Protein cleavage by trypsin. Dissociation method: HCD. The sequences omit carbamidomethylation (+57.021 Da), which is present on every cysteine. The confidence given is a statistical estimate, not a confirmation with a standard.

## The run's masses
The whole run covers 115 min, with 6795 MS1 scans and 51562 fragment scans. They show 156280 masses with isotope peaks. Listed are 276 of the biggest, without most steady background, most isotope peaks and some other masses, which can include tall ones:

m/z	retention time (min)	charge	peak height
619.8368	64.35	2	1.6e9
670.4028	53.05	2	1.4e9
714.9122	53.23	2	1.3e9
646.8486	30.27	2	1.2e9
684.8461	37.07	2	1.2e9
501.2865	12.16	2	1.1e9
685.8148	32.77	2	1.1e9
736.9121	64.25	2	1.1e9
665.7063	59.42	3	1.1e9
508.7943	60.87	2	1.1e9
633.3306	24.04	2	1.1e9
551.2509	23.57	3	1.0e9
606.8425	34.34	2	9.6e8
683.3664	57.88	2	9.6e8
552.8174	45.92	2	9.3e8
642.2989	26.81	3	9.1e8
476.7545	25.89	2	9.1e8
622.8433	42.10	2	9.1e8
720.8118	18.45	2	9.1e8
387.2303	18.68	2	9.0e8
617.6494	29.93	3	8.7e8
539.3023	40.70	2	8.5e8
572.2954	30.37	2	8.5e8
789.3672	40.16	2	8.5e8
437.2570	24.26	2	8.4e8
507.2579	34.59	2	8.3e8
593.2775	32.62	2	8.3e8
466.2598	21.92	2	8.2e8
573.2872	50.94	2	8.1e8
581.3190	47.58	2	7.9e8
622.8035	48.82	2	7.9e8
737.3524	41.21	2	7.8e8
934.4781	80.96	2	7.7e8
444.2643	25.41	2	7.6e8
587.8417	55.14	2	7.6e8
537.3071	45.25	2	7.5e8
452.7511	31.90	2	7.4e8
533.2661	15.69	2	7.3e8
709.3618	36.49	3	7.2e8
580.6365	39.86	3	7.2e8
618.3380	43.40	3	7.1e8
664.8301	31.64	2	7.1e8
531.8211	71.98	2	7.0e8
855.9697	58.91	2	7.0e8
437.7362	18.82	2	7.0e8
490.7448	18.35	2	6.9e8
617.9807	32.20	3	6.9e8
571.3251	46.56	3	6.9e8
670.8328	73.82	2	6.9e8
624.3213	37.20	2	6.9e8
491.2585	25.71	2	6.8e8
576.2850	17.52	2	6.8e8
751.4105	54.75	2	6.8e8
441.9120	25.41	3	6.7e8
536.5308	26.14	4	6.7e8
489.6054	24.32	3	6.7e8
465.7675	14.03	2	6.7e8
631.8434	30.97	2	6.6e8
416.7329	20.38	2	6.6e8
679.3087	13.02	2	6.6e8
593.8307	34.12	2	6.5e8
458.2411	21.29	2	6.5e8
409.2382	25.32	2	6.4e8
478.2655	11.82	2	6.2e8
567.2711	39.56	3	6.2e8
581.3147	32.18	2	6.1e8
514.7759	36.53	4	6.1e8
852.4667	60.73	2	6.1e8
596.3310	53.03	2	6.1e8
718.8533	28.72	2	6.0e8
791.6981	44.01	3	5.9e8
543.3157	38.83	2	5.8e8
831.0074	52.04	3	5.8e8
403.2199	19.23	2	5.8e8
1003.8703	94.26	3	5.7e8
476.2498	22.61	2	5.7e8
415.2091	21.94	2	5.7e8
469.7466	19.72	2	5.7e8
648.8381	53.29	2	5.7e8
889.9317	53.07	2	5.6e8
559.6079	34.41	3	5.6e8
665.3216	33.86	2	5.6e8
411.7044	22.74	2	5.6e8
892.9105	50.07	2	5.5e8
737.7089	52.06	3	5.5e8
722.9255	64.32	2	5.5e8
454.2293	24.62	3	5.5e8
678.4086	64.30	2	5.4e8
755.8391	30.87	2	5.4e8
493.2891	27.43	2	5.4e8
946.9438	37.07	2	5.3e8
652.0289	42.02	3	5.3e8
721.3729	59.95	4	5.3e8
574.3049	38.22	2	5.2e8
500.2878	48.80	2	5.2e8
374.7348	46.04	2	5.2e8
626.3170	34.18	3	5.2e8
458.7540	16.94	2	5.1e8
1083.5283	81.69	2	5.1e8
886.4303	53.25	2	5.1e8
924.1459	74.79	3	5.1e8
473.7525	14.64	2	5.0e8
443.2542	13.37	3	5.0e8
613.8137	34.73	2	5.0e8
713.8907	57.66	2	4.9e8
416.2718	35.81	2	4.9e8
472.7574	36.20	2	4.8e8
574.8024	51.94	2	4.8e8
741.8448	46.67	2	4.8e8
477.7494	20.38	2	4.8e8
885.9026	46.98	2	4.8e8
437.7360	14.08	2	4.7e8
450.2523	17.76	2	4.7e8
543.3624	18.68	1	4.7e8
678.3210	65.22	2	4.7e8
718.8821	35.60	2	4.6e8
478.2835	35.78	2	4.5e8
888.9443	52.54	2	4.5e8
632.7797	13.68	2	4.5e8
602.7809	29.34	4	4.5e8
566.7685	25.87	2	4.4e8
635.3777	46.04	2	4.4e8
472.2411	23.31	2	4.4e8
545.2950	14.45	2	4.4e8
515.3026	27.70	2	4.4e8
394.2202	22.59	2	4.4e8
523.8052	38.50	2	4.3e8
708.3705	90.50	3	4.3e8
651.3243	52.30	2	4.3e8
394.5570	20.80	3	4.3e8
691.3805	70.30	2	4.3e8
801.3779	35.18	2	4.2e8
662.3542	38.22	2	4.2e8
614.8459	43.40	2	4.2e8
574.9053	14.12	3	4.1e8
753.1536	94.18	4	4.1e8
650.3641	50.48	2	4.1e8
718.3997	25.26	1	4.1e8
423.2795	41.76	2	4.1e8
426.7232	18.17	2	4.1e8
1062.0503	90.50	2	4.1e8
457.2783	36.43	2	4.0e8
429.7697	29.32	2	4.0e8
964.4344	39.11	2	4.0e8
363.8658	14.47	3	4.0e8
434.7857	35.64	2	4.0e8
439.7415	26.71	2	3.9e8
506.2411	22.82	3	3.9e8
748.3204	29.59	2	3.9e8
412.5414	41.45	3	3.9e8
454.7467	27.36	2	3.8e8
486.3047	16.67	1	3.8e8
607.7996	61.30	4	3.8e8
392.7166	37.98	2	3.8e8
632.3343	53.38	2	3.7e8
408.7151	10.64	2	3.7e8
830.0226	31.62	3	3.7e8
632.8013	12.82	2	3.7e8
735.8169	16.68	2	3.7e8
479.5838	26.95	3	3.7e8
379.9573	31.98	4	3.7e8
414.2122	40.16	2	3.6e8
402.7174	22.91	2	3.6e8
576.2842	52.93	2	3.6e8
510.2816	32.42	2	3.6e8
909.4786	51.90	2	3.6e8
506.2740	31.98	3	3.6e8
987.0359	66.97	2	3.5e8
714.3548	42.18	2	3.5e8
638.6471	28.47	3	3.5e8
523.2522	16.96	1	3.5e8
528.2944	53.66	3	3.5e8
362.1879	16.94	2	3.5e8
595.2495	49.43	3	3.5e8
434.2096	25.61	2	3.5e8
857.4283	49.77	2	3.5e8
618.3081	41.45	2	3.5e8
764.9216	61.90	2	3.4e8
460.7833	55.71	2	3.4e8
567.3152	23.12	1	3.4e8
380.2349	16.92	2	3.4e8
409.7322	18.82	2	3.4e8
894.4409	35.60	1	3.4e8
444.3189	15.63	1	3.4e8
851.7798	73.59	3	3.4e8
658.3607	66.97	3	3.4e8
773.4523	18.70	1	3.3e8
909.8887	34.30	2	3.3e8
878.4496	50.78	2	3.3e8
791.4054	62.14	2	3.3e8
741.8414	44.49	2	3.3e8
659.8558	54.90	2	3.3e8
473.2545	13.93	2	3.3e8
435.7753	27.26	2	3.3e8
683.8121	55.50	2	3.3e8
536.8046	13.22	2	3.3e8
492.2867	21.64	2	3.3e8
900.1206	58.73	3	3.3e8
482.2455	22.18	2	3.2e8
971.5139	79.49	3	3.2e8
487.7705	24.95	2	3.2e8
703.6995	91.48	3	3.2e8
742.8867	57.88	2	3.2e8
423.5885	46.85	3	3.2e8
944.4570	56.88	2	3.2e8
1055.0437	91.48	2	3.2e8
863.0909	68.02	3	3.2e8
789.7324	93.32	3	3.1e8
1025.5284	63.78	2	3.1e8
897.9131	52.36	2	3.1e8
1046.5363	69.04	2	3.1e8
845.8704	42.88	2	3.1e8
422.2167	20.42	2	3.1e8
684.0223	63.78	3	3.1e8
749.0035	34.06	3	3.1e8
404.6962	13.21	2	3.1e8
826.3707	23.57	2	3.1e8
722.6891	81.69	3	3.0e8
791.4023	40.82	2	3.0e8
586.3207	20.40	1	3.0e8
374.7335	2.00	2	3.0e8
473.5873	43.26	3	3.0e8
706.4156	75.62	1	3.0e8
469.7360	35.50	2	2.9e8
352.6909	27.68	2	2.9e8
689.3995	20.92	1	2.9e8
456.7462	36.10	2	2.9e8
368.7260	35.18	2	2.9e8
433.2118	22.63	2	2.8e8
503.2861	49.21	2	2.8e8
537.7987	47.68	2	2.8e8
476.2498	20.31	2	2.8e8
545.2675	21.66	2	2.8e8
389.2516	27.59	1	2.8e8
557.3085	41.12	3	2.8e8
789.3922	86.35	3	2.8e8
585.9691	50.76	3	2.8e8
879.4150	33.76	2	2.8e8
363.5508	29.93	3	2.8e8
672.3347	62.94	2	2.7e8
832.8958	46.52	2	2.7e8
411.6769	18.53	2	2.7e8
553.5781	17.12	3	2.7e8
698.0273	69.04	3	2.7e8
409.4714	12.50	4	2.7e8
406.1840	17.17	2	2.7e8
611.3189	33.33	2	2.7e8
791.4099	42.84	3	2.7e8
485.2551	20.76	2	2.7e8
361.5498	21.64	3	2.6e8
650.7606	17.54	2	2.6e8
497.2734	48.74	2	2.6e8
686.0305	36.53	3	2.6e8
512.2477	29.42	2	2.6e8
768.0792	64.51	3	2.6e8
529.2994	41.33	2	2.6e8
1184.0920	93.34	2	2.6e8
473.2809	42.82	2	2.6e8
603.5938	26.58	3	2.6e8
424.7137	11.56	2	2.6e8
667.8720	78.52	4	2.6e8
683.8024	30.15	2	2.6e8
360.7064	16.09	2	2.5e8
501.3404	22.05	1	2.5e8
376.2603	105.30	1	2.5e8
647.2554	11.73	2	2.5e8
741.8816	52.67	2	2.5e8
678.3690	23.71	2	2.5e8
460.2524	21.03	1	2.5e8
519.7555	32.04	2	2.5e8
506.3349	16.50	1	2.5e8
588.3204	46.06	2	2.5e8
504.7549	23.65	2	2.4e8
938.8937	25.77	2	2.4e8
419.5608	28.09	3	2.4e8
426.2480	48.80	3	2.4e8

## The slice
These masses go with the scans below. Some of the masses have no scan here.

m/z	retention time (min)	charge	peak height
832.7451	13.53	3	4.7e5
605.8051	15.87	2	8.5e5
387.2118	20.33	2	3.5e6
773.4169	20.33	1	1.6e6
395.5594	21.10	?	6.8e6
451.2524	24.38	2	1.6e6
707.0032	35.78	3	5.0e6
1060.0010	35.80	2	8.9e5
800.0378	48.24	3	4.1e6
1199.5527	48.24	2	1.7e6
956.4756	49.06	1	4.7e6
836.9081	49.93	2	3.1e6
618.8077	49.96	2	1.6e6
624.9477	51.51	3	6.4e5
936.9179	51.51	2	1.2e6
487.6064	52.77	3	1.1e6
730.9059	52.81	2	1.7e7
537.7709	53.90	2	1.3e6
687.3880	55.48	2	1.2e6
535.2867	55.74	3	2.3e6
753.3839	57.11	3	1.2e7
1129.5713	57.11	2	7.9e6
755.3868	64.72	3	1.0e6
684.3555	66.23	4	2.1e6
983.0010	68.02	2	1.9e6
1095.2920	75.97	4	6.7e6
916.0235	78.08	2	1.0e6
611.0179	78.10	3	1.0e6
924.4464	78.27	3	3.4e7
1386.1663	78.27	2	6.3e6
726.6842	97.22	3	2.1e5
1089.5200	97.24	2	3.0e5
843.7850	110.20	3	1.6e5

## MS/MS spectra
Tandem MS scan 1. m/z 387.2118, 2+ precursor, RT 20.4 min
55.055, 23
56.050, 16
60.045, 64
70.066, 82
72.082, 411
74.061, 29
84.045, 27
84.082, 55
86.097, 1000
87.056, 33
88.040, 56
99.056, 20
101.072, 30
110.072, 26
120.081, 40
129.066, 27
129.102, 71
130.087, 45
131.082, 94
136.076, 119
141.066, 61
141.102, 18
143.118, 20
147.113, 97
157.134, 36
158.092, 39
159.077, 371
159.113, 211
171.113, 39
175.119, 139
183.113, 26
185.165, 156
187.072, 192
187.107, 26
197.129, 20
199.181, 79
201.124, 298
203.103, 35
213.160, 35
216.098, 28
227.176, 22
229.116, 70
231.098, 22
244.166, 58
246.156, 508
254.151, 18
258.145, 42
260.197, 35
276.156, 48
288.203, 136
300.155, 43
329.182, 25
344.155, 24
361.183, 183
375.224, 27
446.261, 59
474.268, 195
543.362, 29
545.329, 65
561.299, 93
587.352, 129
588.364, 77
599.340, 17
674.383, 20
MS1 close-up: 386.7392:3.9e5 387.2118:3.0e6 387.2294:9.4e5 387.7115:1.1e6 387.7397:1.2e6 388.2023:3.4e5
Fragment annotation: 86.097: immonium L/I | 88.040: a1 | 158.092: y1-NH3 | 159.077: a2 | 175.119: y1 | 187.072: b2 | 199.181: int LI-CO | 227.176: int LI | 246.156: y2 | 300.155: b3 | 344.155: y3-NH3 | 361.183: y3 | 474.268: y4 | 587.352: y5
Best hit: DALIDAR
Conf.: 98%

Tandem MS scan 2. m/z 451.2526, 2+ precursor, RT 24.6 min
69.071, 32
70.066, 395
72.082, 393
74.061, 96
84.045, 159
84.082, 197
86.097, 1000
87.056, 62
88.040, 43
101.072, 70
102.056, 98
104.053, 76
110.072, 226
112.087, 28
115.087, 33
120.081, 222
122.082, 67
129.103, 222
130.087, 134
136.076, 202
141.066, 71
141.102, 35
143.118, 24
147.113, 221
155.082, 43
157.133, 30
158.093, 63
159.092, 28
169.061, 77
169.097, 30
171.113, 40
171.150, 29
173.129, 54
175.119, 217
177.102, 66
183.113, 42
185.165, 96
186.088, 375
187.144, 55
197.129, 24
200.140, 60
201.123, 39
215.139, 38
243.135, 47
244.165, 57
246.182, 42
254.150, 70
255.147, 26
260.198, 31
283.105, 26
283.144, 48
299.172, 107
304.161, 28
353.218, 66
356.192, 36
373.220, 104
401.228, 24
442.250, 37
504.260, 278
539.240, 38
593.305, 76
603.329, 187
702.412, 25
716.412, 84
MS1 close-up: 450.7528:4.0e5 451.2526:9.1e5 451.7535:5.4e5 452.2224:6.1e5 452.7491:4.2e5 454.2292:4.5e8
Fragment annotation: 70.066: immonium P | 72.082: immonium V | 74.061: immonium T | 86.097: immonium L/I | 87.056: immonium N | 104.053: immonium M | 112.087: immonium R-NH3 | 158.093: a2 | 169.061: b2-NH3 | 175.119: y1 | 186.088: b2 | 299.172: b3 | 356.192: y3-NH3 | 373.220: y3 | 442.250: prec-H2O++ | 504.260: y4 | 603.329: y5 | 716.412: y6
Best hit: ANLVMPTR
Conf.: 75%

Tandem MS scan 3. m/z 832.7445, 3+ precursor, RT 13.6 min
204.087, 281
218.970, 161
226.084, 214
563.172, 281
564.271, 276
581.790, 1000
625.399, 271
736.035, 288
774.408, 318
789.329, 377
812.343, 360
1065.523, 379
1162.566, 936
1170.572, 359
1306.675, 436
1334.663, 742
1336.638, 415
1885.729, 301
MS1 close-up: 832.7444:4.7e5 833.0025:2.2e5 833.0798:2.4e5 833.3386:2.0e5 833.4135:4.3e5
Fragment annotation: 581.790: y11++ | 774.408: b8 | 1065.523: y10 | 1162.566: y11 | 1334.663: b14
Best hit: ASSSTALRPSTSSTPSQQQSTSTAK
Conf.: 35%

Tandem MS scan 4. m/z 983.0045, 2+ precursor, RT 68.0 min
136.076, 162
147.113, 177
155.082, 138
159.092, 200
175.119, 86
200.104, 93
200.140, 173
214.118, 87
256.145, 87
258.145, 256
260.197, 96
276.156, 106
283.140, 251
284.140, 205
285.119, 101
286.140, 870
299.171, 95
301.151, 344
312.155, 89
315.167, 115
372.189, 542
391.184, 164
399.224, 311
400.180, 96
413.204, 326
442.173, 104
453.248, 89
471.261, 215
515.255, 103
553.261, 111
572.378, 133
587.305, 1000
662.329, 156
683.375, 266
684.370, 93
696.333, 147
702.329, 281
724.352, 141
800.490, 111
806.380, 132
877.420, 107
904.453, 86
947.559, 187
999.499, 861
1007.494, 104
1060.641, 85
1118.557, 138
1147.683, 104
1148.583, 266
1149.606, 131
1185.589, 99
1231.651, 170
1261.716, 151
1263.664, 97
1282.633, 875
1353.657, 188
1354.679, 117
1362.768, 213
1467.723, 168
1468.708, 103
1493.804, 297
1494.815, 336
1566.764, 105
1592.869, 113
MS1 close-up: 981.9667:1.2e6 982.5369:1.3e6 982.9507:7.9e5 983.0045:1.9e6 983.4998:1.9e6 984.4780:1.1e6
Fragment annotation: 147.113: y1 | 159.092: immonium W | 214.118: int VN | 256.145: int PW-CO | 258.145: a3 | 276.156: y2 | 283.140: int NAP | 284.140: int PW | 286.140: b3 | 312.155: int VDP | 391.184: y3 | 399.224: b4 | 413.204: int PTVD | 587.305: y5 | 683.375: b7 | 696.333: int PWPTVD | 702.329: y6 | 999.499: y9 | 1185.589: y10 | 1263.664: b12 | 1282.633: y11 | 1353.657: y12 | 1467.723: y13 | 1566.764: y14
Best hit: DGLIVNAPWPTVDPVDEK
Conf.: 99%
Apparently also in the isolation window: NIYDAGVIQLAGSFPGEGR, charge 2, m/z 982.50; its peaks: 175.119: y1 | 515.255: y5 | 662.329: y6 | 806.380: y8 | 877.420: y9 | 1118.557: y11 | 1231.651: y12

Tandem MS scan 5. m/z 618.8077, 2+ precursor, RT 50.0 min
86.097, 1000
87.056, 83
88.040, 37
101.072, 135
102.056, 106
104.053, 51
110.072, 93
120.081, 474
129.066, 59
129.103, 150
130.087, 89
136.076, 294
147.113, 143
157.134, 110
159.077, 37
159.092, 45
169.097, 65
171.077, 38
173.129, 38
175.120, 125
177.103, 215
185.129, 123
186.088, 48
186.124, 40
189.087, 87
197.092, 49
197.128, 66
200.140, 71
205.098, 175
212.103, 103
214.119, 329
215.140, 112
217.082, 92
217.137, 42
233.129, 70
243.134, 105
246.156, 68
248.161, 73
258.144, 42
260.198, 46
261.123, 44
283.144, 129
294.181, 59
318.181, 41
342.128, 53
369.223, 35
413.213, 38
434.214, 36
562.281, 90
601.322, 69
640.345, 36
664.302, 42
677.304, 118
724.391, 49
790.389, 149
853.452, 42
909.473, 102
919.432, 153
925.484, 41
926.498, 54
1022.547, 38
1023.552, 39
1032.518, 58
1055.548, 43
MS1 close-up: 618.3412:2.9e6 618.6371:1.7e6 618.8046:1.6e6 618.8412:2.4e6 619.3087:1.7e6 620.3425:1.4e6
Fragment annotation: 86.097: immonium L/I | 88.040: immonium D | 101.072: immonium Q | 102.056: immonium E | 104.053: immonium M | 120.081: immonium F | 175.120: y1 | 177.103: a2 | 205.098: b2 | 215.140: int LE-CO | 243.134: int LE | 318.181: b3 | 434.214: y3 | 562.281: y4 | 677.304: y5 | 790.389: y6 | 919.432: y7 | 1032.518: y8
Best hit: GFLELDQQMR
Conf.: 99%

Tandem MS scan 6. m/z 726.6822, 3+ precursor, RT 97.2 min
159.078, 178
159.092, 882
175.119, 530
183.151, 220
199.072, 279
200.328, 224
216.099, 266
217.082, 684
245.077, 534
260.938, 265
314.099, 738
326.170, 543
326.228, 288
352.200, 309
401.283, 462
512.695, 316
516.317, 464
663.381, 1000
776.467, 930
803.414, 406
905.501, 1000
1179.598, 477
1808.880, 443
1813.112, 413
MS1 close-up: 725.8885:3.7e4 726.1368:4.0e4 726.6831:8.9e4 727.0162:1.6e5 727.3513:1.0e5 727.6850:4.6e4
Fragment annotation: 159.092: immonium W | 175.119: y1 | 217.082: a2 | 245.077: b2 | 314.099: b3-H2O | 326.170: int DPI | 401.283: y3 | 516.317: y4 | 663.381: y5 | 776.467: y6 | 905.501: y7
Best hit: DESVEDPIDSWEIFDLIR
Conf.: 90%

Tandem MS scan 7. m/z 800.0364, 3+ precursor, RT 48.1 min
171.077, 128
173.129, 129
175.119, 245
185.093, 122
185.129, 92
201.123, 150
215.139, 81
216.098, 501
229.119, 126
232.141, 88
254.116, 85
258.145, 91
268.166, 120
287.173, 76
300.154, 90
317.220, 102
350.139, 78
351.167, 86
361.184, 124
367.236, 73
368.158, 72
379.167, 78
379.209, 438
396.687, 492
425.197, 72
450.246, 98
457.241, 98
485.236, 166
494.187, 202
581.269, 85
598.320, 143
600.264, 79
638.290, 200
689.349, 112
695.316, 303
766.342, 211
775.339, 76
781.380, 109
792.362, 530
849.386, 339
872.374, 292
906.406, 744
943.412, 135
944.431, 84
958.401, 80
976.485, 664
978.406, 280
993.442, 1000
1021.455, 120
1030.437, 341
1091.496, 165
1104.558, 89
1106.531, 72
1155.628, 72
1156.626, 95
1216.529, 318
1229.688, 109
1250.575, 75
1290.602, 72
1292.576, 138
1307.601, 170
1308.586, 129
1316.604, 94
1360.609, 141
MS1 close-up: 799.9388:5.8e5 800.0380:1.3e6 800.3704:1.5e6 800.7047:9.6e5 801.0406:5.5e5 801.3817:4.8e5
Fragment annotation: 173.129: int IS-CO | 175.119: y1 | 185.093: int PS | 201.123: int IS | 216.098: b3 | 232.141: y2 | 258.145: int IGS | 350.139: int AYD | 379.209: y3 | 396.687: y8++ | 425.197: y9++ | 485.236: int PSSGGV | 494.187: b5 | 581.269: y5 | 638.290: y6 | 695.316: y7 | 775.339: y8-NH3 | 792.362: y8 | 849.386: y9 | 906.406: y10 | 993.442: y11 | 1091.496: b12 | 1106.531: y12 | 1250.575: y14 | 1292.576: b15 | 1307.601: y15
Best hit: SGAYDPSSGGVIGSGISGGPGGSDFGR
Conf.: 99%

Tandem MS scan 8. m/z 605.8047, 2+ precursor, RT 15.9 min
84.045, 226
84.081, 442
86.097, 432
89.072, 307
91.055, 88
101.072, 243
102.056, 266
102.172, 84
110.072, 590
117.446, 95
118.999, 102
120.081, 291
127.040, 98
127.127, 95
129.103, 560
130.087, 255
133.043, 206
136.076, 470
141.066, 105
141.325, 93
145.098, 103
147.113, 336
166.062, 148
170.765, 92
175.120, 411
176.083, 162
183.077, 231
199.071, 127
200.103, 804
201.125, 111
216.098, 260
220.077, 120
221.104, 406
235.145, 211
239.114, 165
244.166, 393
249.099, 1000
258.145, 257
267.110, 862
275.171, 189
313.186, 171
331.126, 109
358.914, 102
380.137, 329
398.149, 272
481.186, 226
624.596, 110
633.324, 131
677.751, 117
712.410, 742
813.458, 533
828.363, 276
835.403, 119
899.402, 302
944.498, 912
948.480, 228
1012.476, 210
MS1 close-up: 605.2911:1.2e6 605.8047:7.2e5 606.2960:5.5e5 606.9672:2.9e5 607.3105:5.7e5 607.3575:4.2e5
Fragment annotation: 84.045: immonium E-H2O | 86.097: immonium L/I | 101.072: immonium Q | 102.056: a1 | 110.072: immonium H | 175.120: y1 | 239.114: a2 | 249.099: b2-H2O | 267.110: b2 | 313.186: int QLA | 380.137: b3-H2O | 398.149: b3 | 481.186: b4-H2O | 712.410: y6 | 813.458: y7 | 944.498: y8
Best hit: EHMTPQQLAR
Conf.: 90%

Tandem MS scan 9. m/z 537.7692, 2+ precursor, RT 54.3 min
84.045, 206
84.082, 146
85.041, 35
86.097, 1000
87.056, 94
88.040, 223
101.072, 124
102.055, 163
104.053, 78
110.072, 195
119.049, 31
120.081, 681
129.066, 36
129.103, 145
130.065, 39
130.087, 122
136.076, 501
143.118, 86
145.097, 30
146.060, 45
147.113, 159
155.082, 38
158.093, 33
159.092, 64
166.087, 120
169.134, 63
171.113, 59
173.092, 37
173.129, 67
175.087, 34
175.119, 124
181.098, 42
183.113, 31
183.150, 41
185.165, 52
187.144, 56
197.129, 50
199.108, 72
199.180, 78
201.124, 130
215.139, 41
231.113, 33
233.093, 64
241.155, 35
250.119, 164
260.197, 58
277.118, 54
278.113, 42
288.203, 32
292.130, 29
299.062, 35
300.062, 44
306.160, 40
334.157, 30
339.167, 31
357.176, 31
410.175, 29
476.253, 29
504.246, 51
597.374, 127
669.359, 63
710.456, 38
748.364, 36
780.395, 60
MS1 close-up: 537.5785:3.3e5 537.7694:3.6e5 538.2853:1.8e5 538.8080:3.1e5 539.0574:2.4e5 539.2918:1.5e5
Fragment annotation: 84.045: immonium Q-NH3 | 84.082: immonium K-NH3 | 86.097: immonium L/I | 87.056: a1 | 88.040: immonium D | 101.072: immonium Q | 120.081: immonium F | 129.103: y1-H2O | 130.087: y1-NH3 | 136.076: immonium Y | 147.113: y1 | 250.119: a2 | 260.197: y2 | 278.113: b2 | 292.130: int YQ | 669.359: y5 | 780.395: y6-NH3
Best hit: NYQFDFLK
Conf.: 50%

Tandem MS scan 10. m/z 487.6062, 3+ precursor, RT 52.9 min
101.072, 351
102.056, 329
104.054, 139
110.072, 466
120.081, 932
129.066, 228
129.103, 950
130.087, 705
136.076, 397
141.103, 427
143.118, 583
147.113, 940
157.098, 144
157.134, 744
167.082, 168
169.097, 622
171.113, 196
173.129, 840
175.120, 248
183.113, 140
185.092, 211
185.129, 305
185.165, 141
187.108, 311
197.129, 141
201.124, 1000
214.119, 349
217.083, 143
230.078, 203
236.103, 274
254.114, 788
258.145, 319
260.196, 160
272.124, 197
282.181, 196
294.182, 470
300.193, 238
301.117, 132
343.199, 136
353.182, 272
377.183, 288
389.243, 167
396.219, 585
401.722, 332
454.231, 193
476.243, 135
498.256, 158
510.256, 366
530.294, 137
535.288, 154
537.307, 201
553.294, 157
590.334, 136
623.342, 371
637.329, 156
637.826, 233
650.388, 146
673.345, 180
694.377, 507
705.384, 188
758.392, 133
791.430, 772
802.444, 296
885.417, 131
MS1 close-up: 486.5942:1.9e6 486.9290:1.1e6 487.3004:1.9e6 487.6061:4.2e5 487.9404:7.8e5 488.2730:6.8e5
Fragment annotation: 102.056: immonium E | 120.081: immonium F | 129.103: y1-H2O | 130.087: y1-NH3 | 147.113: y1 | 173.129: a2 | 183.113: b2-H2O | 201.124: b2 | 254.114: int PSS-H2O | 272.124: int PSS | 282.181: b3-H2O | 294.182: y2 | 300.193: b3 | 396.219: y7++ | 498.256: int PALSE | 510.256: y4 | 553.294: b6-H2O | 623.342: y5 | 694.377: y6 | 791.430: y7
Best hit: TVVPSSVPALSEFK
Conf.: 99%

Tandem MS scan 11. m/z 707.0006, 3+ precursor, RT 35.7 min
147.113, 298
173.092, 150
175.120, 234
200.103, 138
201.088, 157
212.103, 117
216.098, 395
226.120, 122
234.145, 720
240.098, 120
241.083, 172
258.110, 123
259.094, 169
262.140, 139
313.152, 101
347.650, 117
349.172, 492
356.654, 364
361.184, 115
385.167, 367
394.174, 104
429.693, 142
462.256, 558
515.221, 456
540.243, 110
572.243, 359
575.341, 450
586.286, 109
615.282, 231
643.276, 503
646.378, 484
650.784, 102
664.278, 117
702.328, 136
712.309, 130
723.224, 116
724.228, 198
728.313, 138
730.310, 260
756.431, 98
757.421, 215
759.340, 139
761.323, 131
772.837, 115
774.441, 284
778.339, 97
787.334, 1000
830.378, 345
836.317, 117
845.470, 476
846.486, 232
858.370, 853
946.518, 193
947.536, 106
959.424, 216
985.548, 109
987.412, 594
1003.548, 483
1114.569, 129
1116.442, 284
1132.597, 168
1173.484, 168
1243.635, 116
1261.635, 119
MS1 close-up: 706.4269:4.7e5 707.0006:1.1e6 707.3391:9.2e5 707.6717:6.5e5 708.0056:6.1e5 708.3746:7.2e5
Fragment annotation: 147.113: y1 | 173.092: int TA | 200.103: int AQ | 201.088: int AE | 216.098: int GAS | 234.145: y2 | 241.083: int EE-H2O | 258.110: b5++ | 259.094: int EE | 349.172: y3 | 356.654: b8-H2O++ | 385.167: b9-H2O++ | 394.174: b9++ | 429.693: b10++ | 462.256: y4 | 515.221: b5 | 572.243: b6 | 575.341: y5 | 615.282: a7 | 643.276: b7 | 646.378: y6 | 664.278: b15-H2O++ | 712.309: b8-H2O | 728.313: b16-H2O++ | 730.310: b8 | 756.431: y7-H2O | 757.421: y7-NH3 | 759.340: a9 | 772.837: b17++ | 774.441: y7 | 787.334: b9 | 830.378: a10 | 845.470: y8 | 858.370: b10 | 946.518: y9 | 959.424: a11 | 985.548: y10-H2O | 987.412: b11 | 1003.548: y10 | 1114.569: y11-H2O | 1116.442: b12 | 1132.597: y11 | 1173.484: b13 | 1243.635: y12-H2O | 1261.635: y12
Best hit: REGGDGASGAEEGTAQALLDSK
Conf.: 99%

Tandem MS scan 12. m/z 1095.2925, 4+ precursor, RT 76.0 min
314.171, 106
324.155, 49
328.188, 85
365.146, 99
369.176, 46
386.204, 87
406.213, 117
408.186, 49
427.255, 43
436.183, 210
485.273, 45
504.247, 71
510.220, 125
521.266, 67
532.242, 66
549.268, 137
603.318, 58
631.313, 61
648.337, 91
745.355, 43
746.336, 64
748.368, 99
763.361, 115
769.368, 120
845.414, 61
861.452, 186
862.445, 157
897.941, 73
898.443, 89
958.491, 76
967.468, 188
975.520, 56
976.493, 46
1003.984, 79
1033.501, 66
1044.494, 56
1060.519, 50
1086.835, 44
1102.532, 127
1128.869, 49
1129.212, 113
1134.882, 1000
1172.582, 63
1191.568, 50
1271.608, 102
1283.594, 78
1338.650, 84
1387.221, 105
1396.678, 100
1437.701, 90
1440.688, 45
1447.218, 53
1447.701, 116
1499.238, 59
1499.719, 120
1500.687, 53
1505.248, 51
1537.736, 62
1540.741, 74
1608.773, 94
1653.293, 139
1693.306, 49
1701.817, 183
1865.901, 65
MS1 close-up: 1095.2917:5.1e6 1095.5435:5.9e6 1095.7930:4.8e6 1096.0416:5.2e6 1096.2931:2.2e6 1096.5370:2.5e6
Fragment annotation: 314.171: int VDV | 324.155: int PPE | 328.188: int LVD | 365.146: b3 | 386.204: int SNAL | 406.213: y3 | 408.186: a4 | 427.255: int LVDV | 436.183: b4 | 510.220: int PPEAD | 532.242: b5-NH3 | 549.268: b5 | 631.313: b6-NH3 | 648.337: b6 | 746.336: b7-NH3 | 748.368: y7 | 763.361: b7 | 845.414: b8-NH3 | 861.452: y8 | 958.491: b9-NH3 | 975.520: b9 | 1033.501: y10 | 1102.532: y30+++ | 1134.882: y31+++ | 1172.582: y32+++ | 1283.594: y12 | 1396.678: y13 | 1447.218: y26++ | 1608.773: y15 | 1653.293: y30++ | 1693.306: y31-NH3++ | 1701.817: y31++ | 1865.901: y17
Best hit: YSNALVDVLPPEADSSIQMLRPDEKPDISYGDIGGLDMQK isolated at M+1
Conf.: 90%

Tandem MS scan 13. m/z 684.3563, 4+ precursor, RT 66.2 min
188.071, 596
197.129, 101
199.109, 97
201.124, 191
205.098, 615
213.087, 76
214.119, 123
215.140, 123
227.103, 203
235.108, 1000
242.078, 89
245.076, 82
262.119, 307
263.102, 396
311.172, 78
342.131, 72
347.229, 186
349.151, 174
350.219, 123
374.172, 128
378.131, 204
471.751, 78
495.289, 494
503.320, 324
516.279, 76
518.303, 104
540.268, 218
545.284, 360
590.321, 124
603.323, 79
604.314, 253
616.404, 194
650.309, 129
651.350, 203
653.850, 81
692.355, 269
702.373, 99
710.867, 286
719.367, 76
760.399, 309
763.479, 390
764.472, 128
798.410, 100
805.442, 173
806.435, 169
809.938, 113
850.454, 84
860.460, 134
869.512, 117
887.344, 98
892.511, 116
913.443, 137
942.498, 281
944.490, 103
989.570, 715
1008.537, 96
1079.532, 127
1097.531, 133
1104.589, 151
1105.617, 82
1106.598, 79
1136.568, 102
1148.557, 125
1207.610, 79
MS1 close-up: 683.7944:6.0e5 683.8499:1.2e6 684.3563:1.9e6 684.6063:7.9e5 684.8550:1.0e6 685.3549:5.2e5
Fragment annotation: 350.219: b3 | 378.131: int DFD | 471.751: y7++ | 518.303: b5-H2O | 545.284: y4 | 604.314: y10++ | 651.350: b6 | 653.850: y11++ | 692.355: y5 | 710.867: y12++ | 760.399: y13++ | 798.410: b7 | 805.442: y6 | 809.938: y14++ | 860.460: y15++ | 913.443: b8 | 942.498: y7 | 1097.531: b10-H2O | 1136.568: y9 | 1207.610: y10
Best hit: IVHSVDFDTTVVNVAGHHLFPSWR isolated at M+1
Conf.: 99%

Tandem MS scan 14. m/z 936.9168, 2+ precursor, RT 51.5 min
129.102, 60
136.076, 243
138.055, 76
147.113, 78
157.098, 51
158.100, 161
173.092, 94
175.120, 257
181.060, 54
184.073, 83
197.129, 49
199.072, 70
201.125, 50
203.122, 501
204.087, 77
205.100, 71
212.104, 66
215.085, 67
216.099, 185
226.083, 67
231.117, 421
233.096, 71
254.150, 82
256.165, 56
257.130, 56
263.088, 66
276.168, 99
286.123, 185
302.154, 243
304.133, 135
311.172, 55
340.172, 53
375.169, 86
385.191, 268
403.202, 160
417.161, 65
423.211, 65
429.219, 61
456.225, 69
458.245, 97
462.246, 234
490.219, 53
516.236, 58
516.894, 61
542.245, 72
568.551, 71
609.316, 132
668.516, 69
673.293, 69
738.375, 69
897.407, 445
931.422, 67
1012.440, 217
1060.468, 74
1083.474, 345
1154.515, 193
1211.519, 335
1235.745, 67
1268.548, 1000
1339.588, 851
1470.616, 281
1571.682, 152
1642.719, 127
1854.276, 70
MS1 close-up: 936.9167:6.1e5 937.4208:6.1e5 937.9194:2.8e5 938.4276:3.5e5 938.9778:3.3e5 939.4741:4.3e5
Fragment annotation: 173.092: int AT | 175.120: y1 | 203.122: a2 | 205.100: int TM-CO | 215.085: int TM-H2O | 231.117: b2 | 233.096: int TM | 276.168: y2 | 286.123: int ATM-H2O | 302.154: b3 | 304.133: int ATM | 375.169: int ATMA | 385.191: b4-H2O | 403.202: b4 | 462.246: y3 | 516.236: b5-H2O | 542.245: y8++ | 609.316: y4 | 897.407: y6 | 1012.440: y7 | 1083.474: y8 | 1154.515: y9 | 1211.519: y10 | 1268.548: y11 | 1339.588: y12 | 1470.616: y13 | 1571.682: y14 | 1642.719: y15
Best hit: MVATMAGGAADCQFWTR
Conf.: 99%

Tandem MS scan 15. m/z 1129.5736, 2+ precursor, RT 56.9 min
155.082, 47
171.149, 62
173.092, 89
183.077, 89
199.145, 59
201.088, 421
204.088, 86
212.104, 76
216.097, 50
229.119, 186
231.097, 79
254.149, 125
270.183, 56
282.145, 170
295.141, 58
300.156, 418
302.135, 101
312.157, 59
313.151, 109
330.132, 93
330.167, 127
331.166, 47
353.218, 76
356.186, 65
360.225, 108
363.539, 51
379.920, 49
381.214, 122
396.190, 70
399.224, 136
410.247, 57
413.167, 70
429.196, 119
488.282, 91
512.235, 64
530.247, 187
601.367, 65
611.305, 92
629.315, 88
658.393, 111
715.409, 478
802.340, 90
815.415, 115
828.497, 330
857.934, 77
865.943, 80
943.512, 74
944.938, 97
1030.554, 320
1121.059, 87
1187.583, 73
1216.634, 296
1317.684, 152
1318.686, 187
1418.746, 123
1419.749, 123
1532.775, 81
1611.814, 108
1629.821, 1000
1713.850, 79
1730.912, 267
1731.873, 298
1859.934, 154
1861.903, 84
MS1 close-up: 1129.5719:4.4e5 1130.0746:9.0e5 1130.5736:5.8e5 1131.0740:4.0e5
Fragment annotation: 171.149: int VV-CO | 173.092: a2 | 183.077: b2-H2O | 199.145: int VV | 201.088: b2 | 212.104: int PN | 216.097: int NT | 229.119: int VE | 231.097: int ET | 270.183: int AVV | 282.145: b3-H2O | 295.141: int TPN-H2O | 300.156: b3 | 312.157: int VET-H2O | 313.151: int TPN | 330.167: int VET | 360.225: y3 | 381.214: b4-H2O | 399.224: b4 | 488.282: y4 | 601.367: y5 | 611.305: b6-H2O | 629.315: b6 | 658.393: y6 | 715.409: y7 | 815.415: y15++ | 828.497: y8 | 865.943: y16++ | 943.512: y9 | 1030.554: y10 | 1121.059: prec-NH3++ | 1216.634: y11 | 1317.684: y12 | 1318.686: y12 M+1 | 1418.746: y13 | 1419.749: y13 M+1 | 1532.775: y14 | 1611.814: y15-H2O | 1629.821: y15 | 1713.850: y16-NH3 | 1859.934: y17
Best hit: EAVVETPNTTWSDIGGLQNVK
Conf.: 99%

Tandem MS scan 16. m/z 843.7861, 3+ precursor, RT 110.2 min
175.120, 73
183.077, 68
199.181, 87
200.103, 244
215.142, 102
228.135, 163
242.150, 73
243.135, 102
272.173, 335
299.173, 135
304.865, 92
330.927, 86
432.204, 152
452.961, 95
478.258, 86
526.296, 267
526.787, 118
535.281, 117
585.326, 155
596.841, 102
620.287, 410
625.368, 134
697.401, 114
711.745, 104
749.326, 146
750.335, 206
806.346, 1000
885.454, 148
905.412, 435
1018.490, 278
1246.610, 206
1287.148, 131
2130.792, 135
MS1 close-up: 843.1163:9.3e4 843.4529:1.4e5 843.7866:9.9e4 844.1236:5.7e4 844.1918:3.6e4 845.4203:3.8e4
Fragment annotation: -
Best hit: unknown
Several fragments fit a peptide of similar m/z: AQVQVVAGTNTVLEVLVGESTCPR, charge 3, m/z 843.12; its peaks: 175.120: y1 | 200.103: b2 | 272.173: y2 | 299.173: b3 | 432.204: y3 | 526.296: b5 | 625.368: b6 | 749.326: y6 | 806.346: y7 | 905.412: y8 | 1246.610: y11

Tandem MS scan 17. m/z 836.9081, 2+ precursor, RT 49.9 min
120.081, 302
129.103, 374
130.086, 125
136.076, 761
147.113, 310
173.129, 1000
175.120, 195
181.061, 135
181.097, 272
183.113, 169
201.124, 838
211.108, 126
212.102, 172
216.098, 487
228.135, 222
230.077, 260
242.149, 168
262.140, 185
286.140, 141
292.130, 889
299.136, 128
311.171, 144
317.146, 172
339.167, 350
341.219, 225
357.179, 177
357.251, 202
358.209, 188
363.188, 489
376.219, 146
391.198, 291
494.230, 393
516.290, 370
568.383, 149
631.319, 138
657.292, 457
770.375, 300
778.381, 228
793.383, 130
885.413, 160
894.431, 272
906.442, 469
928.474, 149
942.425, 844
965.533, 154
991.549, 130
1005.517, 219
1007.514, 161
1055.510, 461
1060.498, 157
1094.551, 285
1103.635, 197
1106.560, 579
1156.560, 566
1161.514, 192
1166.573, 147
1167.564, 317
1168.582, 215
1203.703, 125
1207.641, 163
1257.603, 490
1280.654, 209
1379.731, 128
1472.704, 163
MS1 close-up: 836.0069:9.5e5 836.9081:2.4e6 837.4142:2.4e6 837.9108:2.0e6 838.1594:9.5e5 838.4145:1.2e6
Fragment annotation: 129.103: y1-H2O | 130.086: y1-NH3 | 136.076: immonium Y | 147.113: y1 | 173.129: a2 | 183.113: b2-H2O | 201.124: b2 | 216.098: int SQ | 262.140: y2 | 286.140: int LGD | 299.136: int SQT-H2O | 317.146: int SQT | 363.188: y3 | 494.230: y4 | 657.292: y5 | 770.375: y6 | 885.413: y7 | 942.425: y8 | 1055.510: y9 | 1156.560: y10 | 1257.603: y11 | 1472.704: y13
Best hit: SLSQTTLGDIYMTDK
Conf.: 99%

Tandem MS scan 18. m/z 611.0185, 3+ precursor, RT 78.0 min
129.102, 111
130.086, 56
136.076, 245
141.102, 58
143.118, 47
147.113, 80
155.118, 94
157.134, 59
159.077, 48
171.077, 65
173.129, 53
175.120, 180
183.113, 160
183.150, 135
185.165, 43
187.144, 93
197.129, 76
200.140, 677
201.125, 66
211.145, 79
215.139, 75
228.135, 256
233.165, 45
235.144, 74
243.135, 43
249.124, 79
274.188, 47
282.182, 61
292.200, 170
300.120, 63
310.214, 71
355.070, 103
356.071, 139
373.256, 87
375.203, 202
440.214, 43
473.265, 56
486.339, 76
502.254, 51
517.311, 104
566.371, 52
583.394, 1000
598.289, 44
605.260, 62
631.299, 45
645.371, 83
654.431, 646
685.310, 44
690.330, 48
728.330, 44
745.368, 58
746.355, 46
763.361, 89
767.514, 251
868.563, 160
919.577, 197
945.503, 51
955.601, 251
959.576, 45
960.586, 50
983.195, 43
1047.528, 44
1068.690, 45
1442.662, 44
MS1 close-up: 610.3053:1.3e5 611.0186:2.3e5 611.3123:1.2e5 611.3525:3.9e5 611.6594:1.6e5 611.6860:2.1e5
Fragment annotation: 159.077: int AS | 173.129: int LS-CO | 175.120: y1 | 183.113: int LS-H2O | 183.150: int PL-CO | 187.144: int TL-CO | 197.129: int TL-H2O | 200.140: a2 | 201.125: int LS | 211.145: int PL | 215.139: int TL | 228.135: b2 | 243.135: int EL | 274.188: y2 | 282.182: int LAP | 292.200: y5++ | 310.214: int PLV | 373.256: y3 | 375.203: b3 | 486.339: y4 | 566.371: y5-NH3 | 583.394: y5 | 654.431: y6 | 763.361: b7 | 767.514: y7 | 868.563: y8 | 955.601: y9 | 1068.690: y10
Best hit: NLFASTELSTLAPLVVR
Conf.: 99%

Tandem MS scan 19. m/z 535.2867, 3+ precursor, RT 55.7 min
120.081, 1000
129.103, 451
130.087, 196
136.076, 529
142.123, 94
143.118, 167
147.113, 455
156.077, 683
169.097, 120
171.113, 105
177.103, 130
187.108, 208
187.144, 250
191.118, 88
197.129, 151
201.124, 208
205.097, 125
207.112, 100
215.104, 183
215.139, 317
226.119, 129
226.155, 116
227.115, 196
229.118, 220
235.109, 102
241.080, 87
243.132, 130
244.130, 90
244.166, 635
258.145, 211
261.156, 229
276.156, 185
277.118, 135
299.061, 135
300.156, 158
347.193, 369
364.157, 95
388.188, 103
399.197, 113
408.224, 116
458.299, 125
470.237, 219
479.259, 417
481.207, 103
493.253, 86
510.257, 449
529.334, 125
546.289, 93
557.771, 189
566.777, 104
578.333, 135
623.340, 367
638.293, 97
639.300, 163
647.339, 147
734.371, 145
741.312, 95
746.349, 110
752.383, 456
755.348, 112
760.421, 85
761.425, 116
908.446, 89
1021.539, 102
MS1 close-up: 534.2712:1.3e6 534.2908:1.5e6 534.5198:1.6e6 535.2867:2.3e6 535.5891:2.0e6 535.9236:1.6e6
Fragment annotation: 156.077: y1 | 187.108: a2 | 215.104: b2 | 227.115: y2 | 399.197: y4 | 470.237: y5 | 908.446: b9 | 1021.539: b10
Best hit: VDLGTHIDGLIATAAH
Conf.: 80%

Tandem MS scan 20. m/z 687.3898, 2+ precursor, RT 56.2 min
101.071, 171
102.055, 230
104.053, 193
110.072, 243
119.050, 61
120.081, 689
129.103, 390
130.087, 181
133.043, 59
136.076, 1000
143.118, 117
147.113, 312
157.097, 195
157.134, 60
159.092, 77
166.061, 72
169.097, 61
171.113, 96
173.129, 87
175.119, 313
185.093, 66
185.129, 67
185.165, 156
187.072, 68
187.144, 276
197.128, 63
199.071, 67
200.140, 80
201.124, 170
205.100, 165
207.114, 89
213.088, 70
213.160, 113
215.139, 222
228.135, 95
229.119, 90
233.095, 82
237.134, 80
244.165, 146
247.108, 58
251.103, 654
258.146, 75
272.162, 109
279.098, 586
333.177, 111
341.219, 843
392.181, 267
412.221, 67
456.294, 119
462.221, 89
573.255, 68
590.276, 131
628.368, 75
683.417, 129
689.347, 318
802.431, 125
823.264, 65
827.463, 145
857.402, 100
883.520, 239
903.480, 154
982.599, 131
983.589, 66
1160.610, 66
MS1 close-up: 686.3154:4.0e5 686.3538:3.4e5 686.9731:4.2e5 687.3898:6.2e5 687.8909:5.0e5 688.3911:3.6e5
Fragment annotation: 129.103: y1-H2O | 130.087: y1-NH3 | 136.076: immonium Y | 147.113: y1 | 244.165: y2 | 251.103: a2 | 258.146: int SLG | 279.098: b2 | 341.219: y3 | 392.181: b3 | 883.520: y9 | 982.599: y10
Best hit: DYLVSLGATLPPK
Conf.: 99%

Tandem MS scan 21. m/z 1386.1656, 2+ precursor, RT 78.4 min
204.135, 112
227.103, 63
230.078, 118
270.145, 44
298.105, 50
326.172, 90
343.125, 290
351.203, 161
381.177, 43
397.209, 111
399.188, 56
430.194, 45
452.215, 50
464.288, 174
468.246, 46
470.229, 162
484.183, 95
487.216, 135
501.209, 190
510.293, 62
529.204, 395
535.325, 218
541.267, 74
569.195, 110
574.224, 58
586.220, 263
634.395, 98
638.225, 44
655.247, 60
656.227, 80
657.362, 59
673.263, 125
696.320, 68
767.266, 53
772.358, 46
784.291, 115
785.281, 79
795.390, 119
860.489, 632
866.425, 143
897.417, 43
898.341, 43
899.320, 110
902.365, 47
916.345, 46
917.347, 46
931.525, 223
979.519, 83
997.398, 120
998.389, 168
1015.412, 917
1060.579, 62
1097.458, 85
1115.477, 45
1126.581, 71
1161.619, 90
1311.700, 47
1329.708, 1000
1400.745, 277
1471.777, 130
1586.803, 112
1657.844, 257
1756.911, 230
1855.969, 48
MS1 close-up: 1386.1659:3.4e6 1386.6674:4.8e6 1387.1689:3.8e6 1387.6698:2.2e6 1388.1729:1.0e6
Fragment annotation: 204.135: y2 | 227.103: int PE | 230.078: int DN | 270.145: int PAT | 326.172: int PEV | 343.125: b3 | 351.203: y3 | 397.209: int APEV | 399.188: int PATE | 430.194: int SENV | 464.288: y4 | 470.229: int PATEA | 501.209: a4 | 510.293: int PEVAL | 529.204: b4 | 535.325: y5 | 569.195: b5-NH3 | 586.220: b5 | 634.395: y6 | 655.247: b6-H2O | 656.227: b6-NH3 | 657.362: int PEVALF | 673.263: b6 | 784.291: b7-H2O | 785.281: b7-NH3 | 860.489: y8 | 898.341: b8-H2O | 899.320: b8-NH3 | 916.345: b8 | 917.347: b8 M+1 | 931.525: y9 | 997.398: b9-H2O | 998.389: b9-NH3 | 1015.412: b9 | 1097.458: b10-NH3 | 1161.619: y11 | 1311.700: y13-H2O | 1329.708: y13 | 1400.745: y14 | 1471.777: y15 | 1586.803: y16 | 1657.844: y17 | 1756.911: y18 | 1855.969: y19
Best hit: [Acetyl]-ADNWGSENVVADAAPATEAPEVALFGK
Conf.: 99%

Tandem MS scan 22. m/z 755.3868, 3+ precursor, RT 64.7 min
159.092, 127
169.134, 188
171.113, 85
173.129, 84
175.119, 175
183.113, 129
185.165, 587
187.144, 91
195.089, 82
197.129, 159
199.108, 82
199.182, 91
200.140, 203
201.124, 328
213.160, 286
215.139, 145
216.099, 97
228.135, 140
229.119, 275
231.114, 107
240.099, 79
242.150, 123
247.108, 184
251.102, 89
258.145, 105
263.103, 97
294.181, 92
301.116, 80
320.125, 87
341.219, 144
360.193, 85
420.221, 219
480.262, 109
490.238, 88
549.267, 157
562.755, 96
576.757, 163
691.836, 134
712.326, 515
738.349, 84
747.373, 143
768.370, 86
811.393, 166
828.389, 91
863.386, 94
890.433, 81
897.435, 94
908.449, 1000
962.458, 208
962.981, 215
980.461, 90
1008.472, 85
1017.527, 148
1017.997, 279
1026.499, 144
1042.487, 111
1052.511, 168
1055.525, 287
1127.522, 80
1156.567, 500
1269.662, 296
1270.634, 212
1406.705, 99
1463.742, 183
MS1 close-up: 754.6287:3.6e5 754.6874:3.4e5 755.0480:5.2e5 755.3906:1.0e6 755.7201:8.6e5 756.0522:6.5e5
Fragment annotation: 169.134: int PV-CO | 171.113: int LG | 175.119: y1 | 185.165: a2 | 187.144: int TL-CO | 195.089: int GH | 197.129: int PV | 213.160: b2 | 215.139: int TL | 242.150: int IQ | 341.219: b3 | 360.193: int PVY | 420.221: y4 | 549.267: y5 | 712.326: y6 | 811.393: y7 | 890.433: y8-H2O | 908.449: y8 | 962.458: y17++ | 1017.997: y18-NH3++ | 1026.499: y18++ | 1055.525: y9 | 1156.567: y10 | 1269.662: y11 | 1406.705: y12 | 1463.742: y13
Best hit: VIQMDTLGHLTFPVYETSGR
Conf.: 99%

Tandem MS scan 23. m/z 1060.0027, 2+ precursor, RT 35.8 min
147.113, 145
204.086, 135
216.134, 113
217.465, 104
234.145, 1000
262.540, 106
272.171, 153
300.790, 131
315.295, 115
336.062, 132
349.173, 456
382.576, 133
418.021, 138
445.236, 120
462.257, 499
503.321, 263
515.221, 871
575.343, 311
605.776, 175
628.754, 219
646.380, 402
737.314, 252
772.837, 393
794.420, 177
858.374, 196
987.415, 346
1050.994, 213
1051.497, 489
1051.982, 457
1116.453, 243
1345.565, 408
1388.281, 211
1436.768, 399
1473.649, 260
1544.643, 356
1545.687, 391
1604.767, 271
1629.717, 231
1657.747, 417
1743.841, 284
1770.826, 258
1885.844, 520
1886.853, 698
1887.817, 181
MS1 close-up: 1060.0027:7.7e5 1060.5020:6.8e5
The same neutral mass as scan 11, in a different charge state and at about the same time. Recurring here: that scan's b12, b17++, y1, y2, y3, y4, y5 and y6.
Fragment annotation: 147.113: y1 | 216.134: y2-H2O | 234.145: y2 | 349.173: y3 | 445.236: y4-NH3 | 462.257: y4 | 515.221: b5 | 575.343: y5 | 628.754: b14-H2O++ | 646.380: y6 | 737.314: b16++ | 772.837: b17++ | 858.374: b10 | 987.415: b11 | 1050.994: prec-H2O++ | 1051.497: prec-NH3++ | 1116.453: b12 | 1345.565: b15 | 1544.643: b17 | 1604.767: y17 | 1657.747: b18 | 1770.826: b19 | 1885.844: b20 | 1886.853: b20 M+1
Best hit: REGGDGASGAEEGTAQALLDSK
Conf.: 99%

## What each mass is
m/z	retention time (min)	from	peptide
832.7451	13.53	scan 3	ASSSTALRPSTSSTPSQQQSTSTAK (only a guess)
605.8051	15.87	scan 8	EHMTPQQLAR
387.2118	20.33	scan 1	DALIDAR
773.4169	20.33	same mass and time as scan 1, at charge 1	DALIDAR
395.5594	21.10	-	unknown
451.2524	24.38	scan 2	ANLVMPTR (uncertain)
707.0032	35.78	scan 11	REGGDGASGAEEGTAQALLDSK
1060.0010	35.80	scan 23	REGGDGASGAEEGTAQALLDSK
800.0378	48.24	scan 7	SGAYDPSSGGVIGSGISGGPGGSDFGR
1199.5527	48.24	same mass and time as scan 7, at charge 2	SGAYDPSSGGVIGSGISGGPGGSDFGR
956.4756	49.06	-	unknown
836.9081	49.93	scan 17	SLSQTTLGDIYMTDK
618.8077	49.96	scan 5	GFLELDQQMR
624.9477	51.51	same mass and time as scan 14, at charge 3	MVATMAGGAADCQFWTR
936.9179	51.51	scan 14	MVATMAGGAADCQFWTR
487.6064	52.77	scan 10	TVVPSSVPALSEFK
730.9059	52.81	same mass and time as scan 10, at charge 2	TVVPSSVPALSEFK
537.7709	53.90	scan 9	NYQFDFLK (uncertain)
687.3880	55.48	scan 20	DYLVSLGATLPPK
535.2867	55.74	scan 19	VDLGTHIDGLIATAAH (uncertain)
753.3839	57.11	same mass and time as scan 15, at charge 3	EAVVETPNTTWSDIGGLQNVK
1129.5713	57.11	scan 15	EAVVETPNTTWSDIGGLQNVK
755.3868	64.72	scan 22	VIQMDTLGHLTFPVYETSGR
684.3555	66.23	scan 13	IVHSVDFDTTVVNVAGHHLFPSWR isolated at M+1
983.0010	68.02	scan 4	DGLIVNAPWPTVDPVDEK
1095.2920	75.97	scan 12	YSNALVDVLPPEADSSIQMLRPDEKPDISYGDIGGLDMQK isolated at M+1
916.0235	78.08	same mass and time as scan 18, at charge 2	NLFASTELSTLAPLVVR
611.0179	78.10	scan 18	NLFASTELSTLAPLVVR
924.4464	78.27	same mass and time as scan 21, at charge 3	[Acetyl]-ADNWGSENVVADAAPATEAPEVALFGK
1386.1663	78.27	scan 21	[Acetyl]-ADNWGSENVVADAAPATEAPEVALFGK
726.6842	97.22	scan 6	DESVEDPIDSWEIFDLIR
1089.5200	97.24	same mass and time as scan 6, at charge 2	DESVEDPIDSWEIFDLIR
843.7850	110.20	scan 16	unknown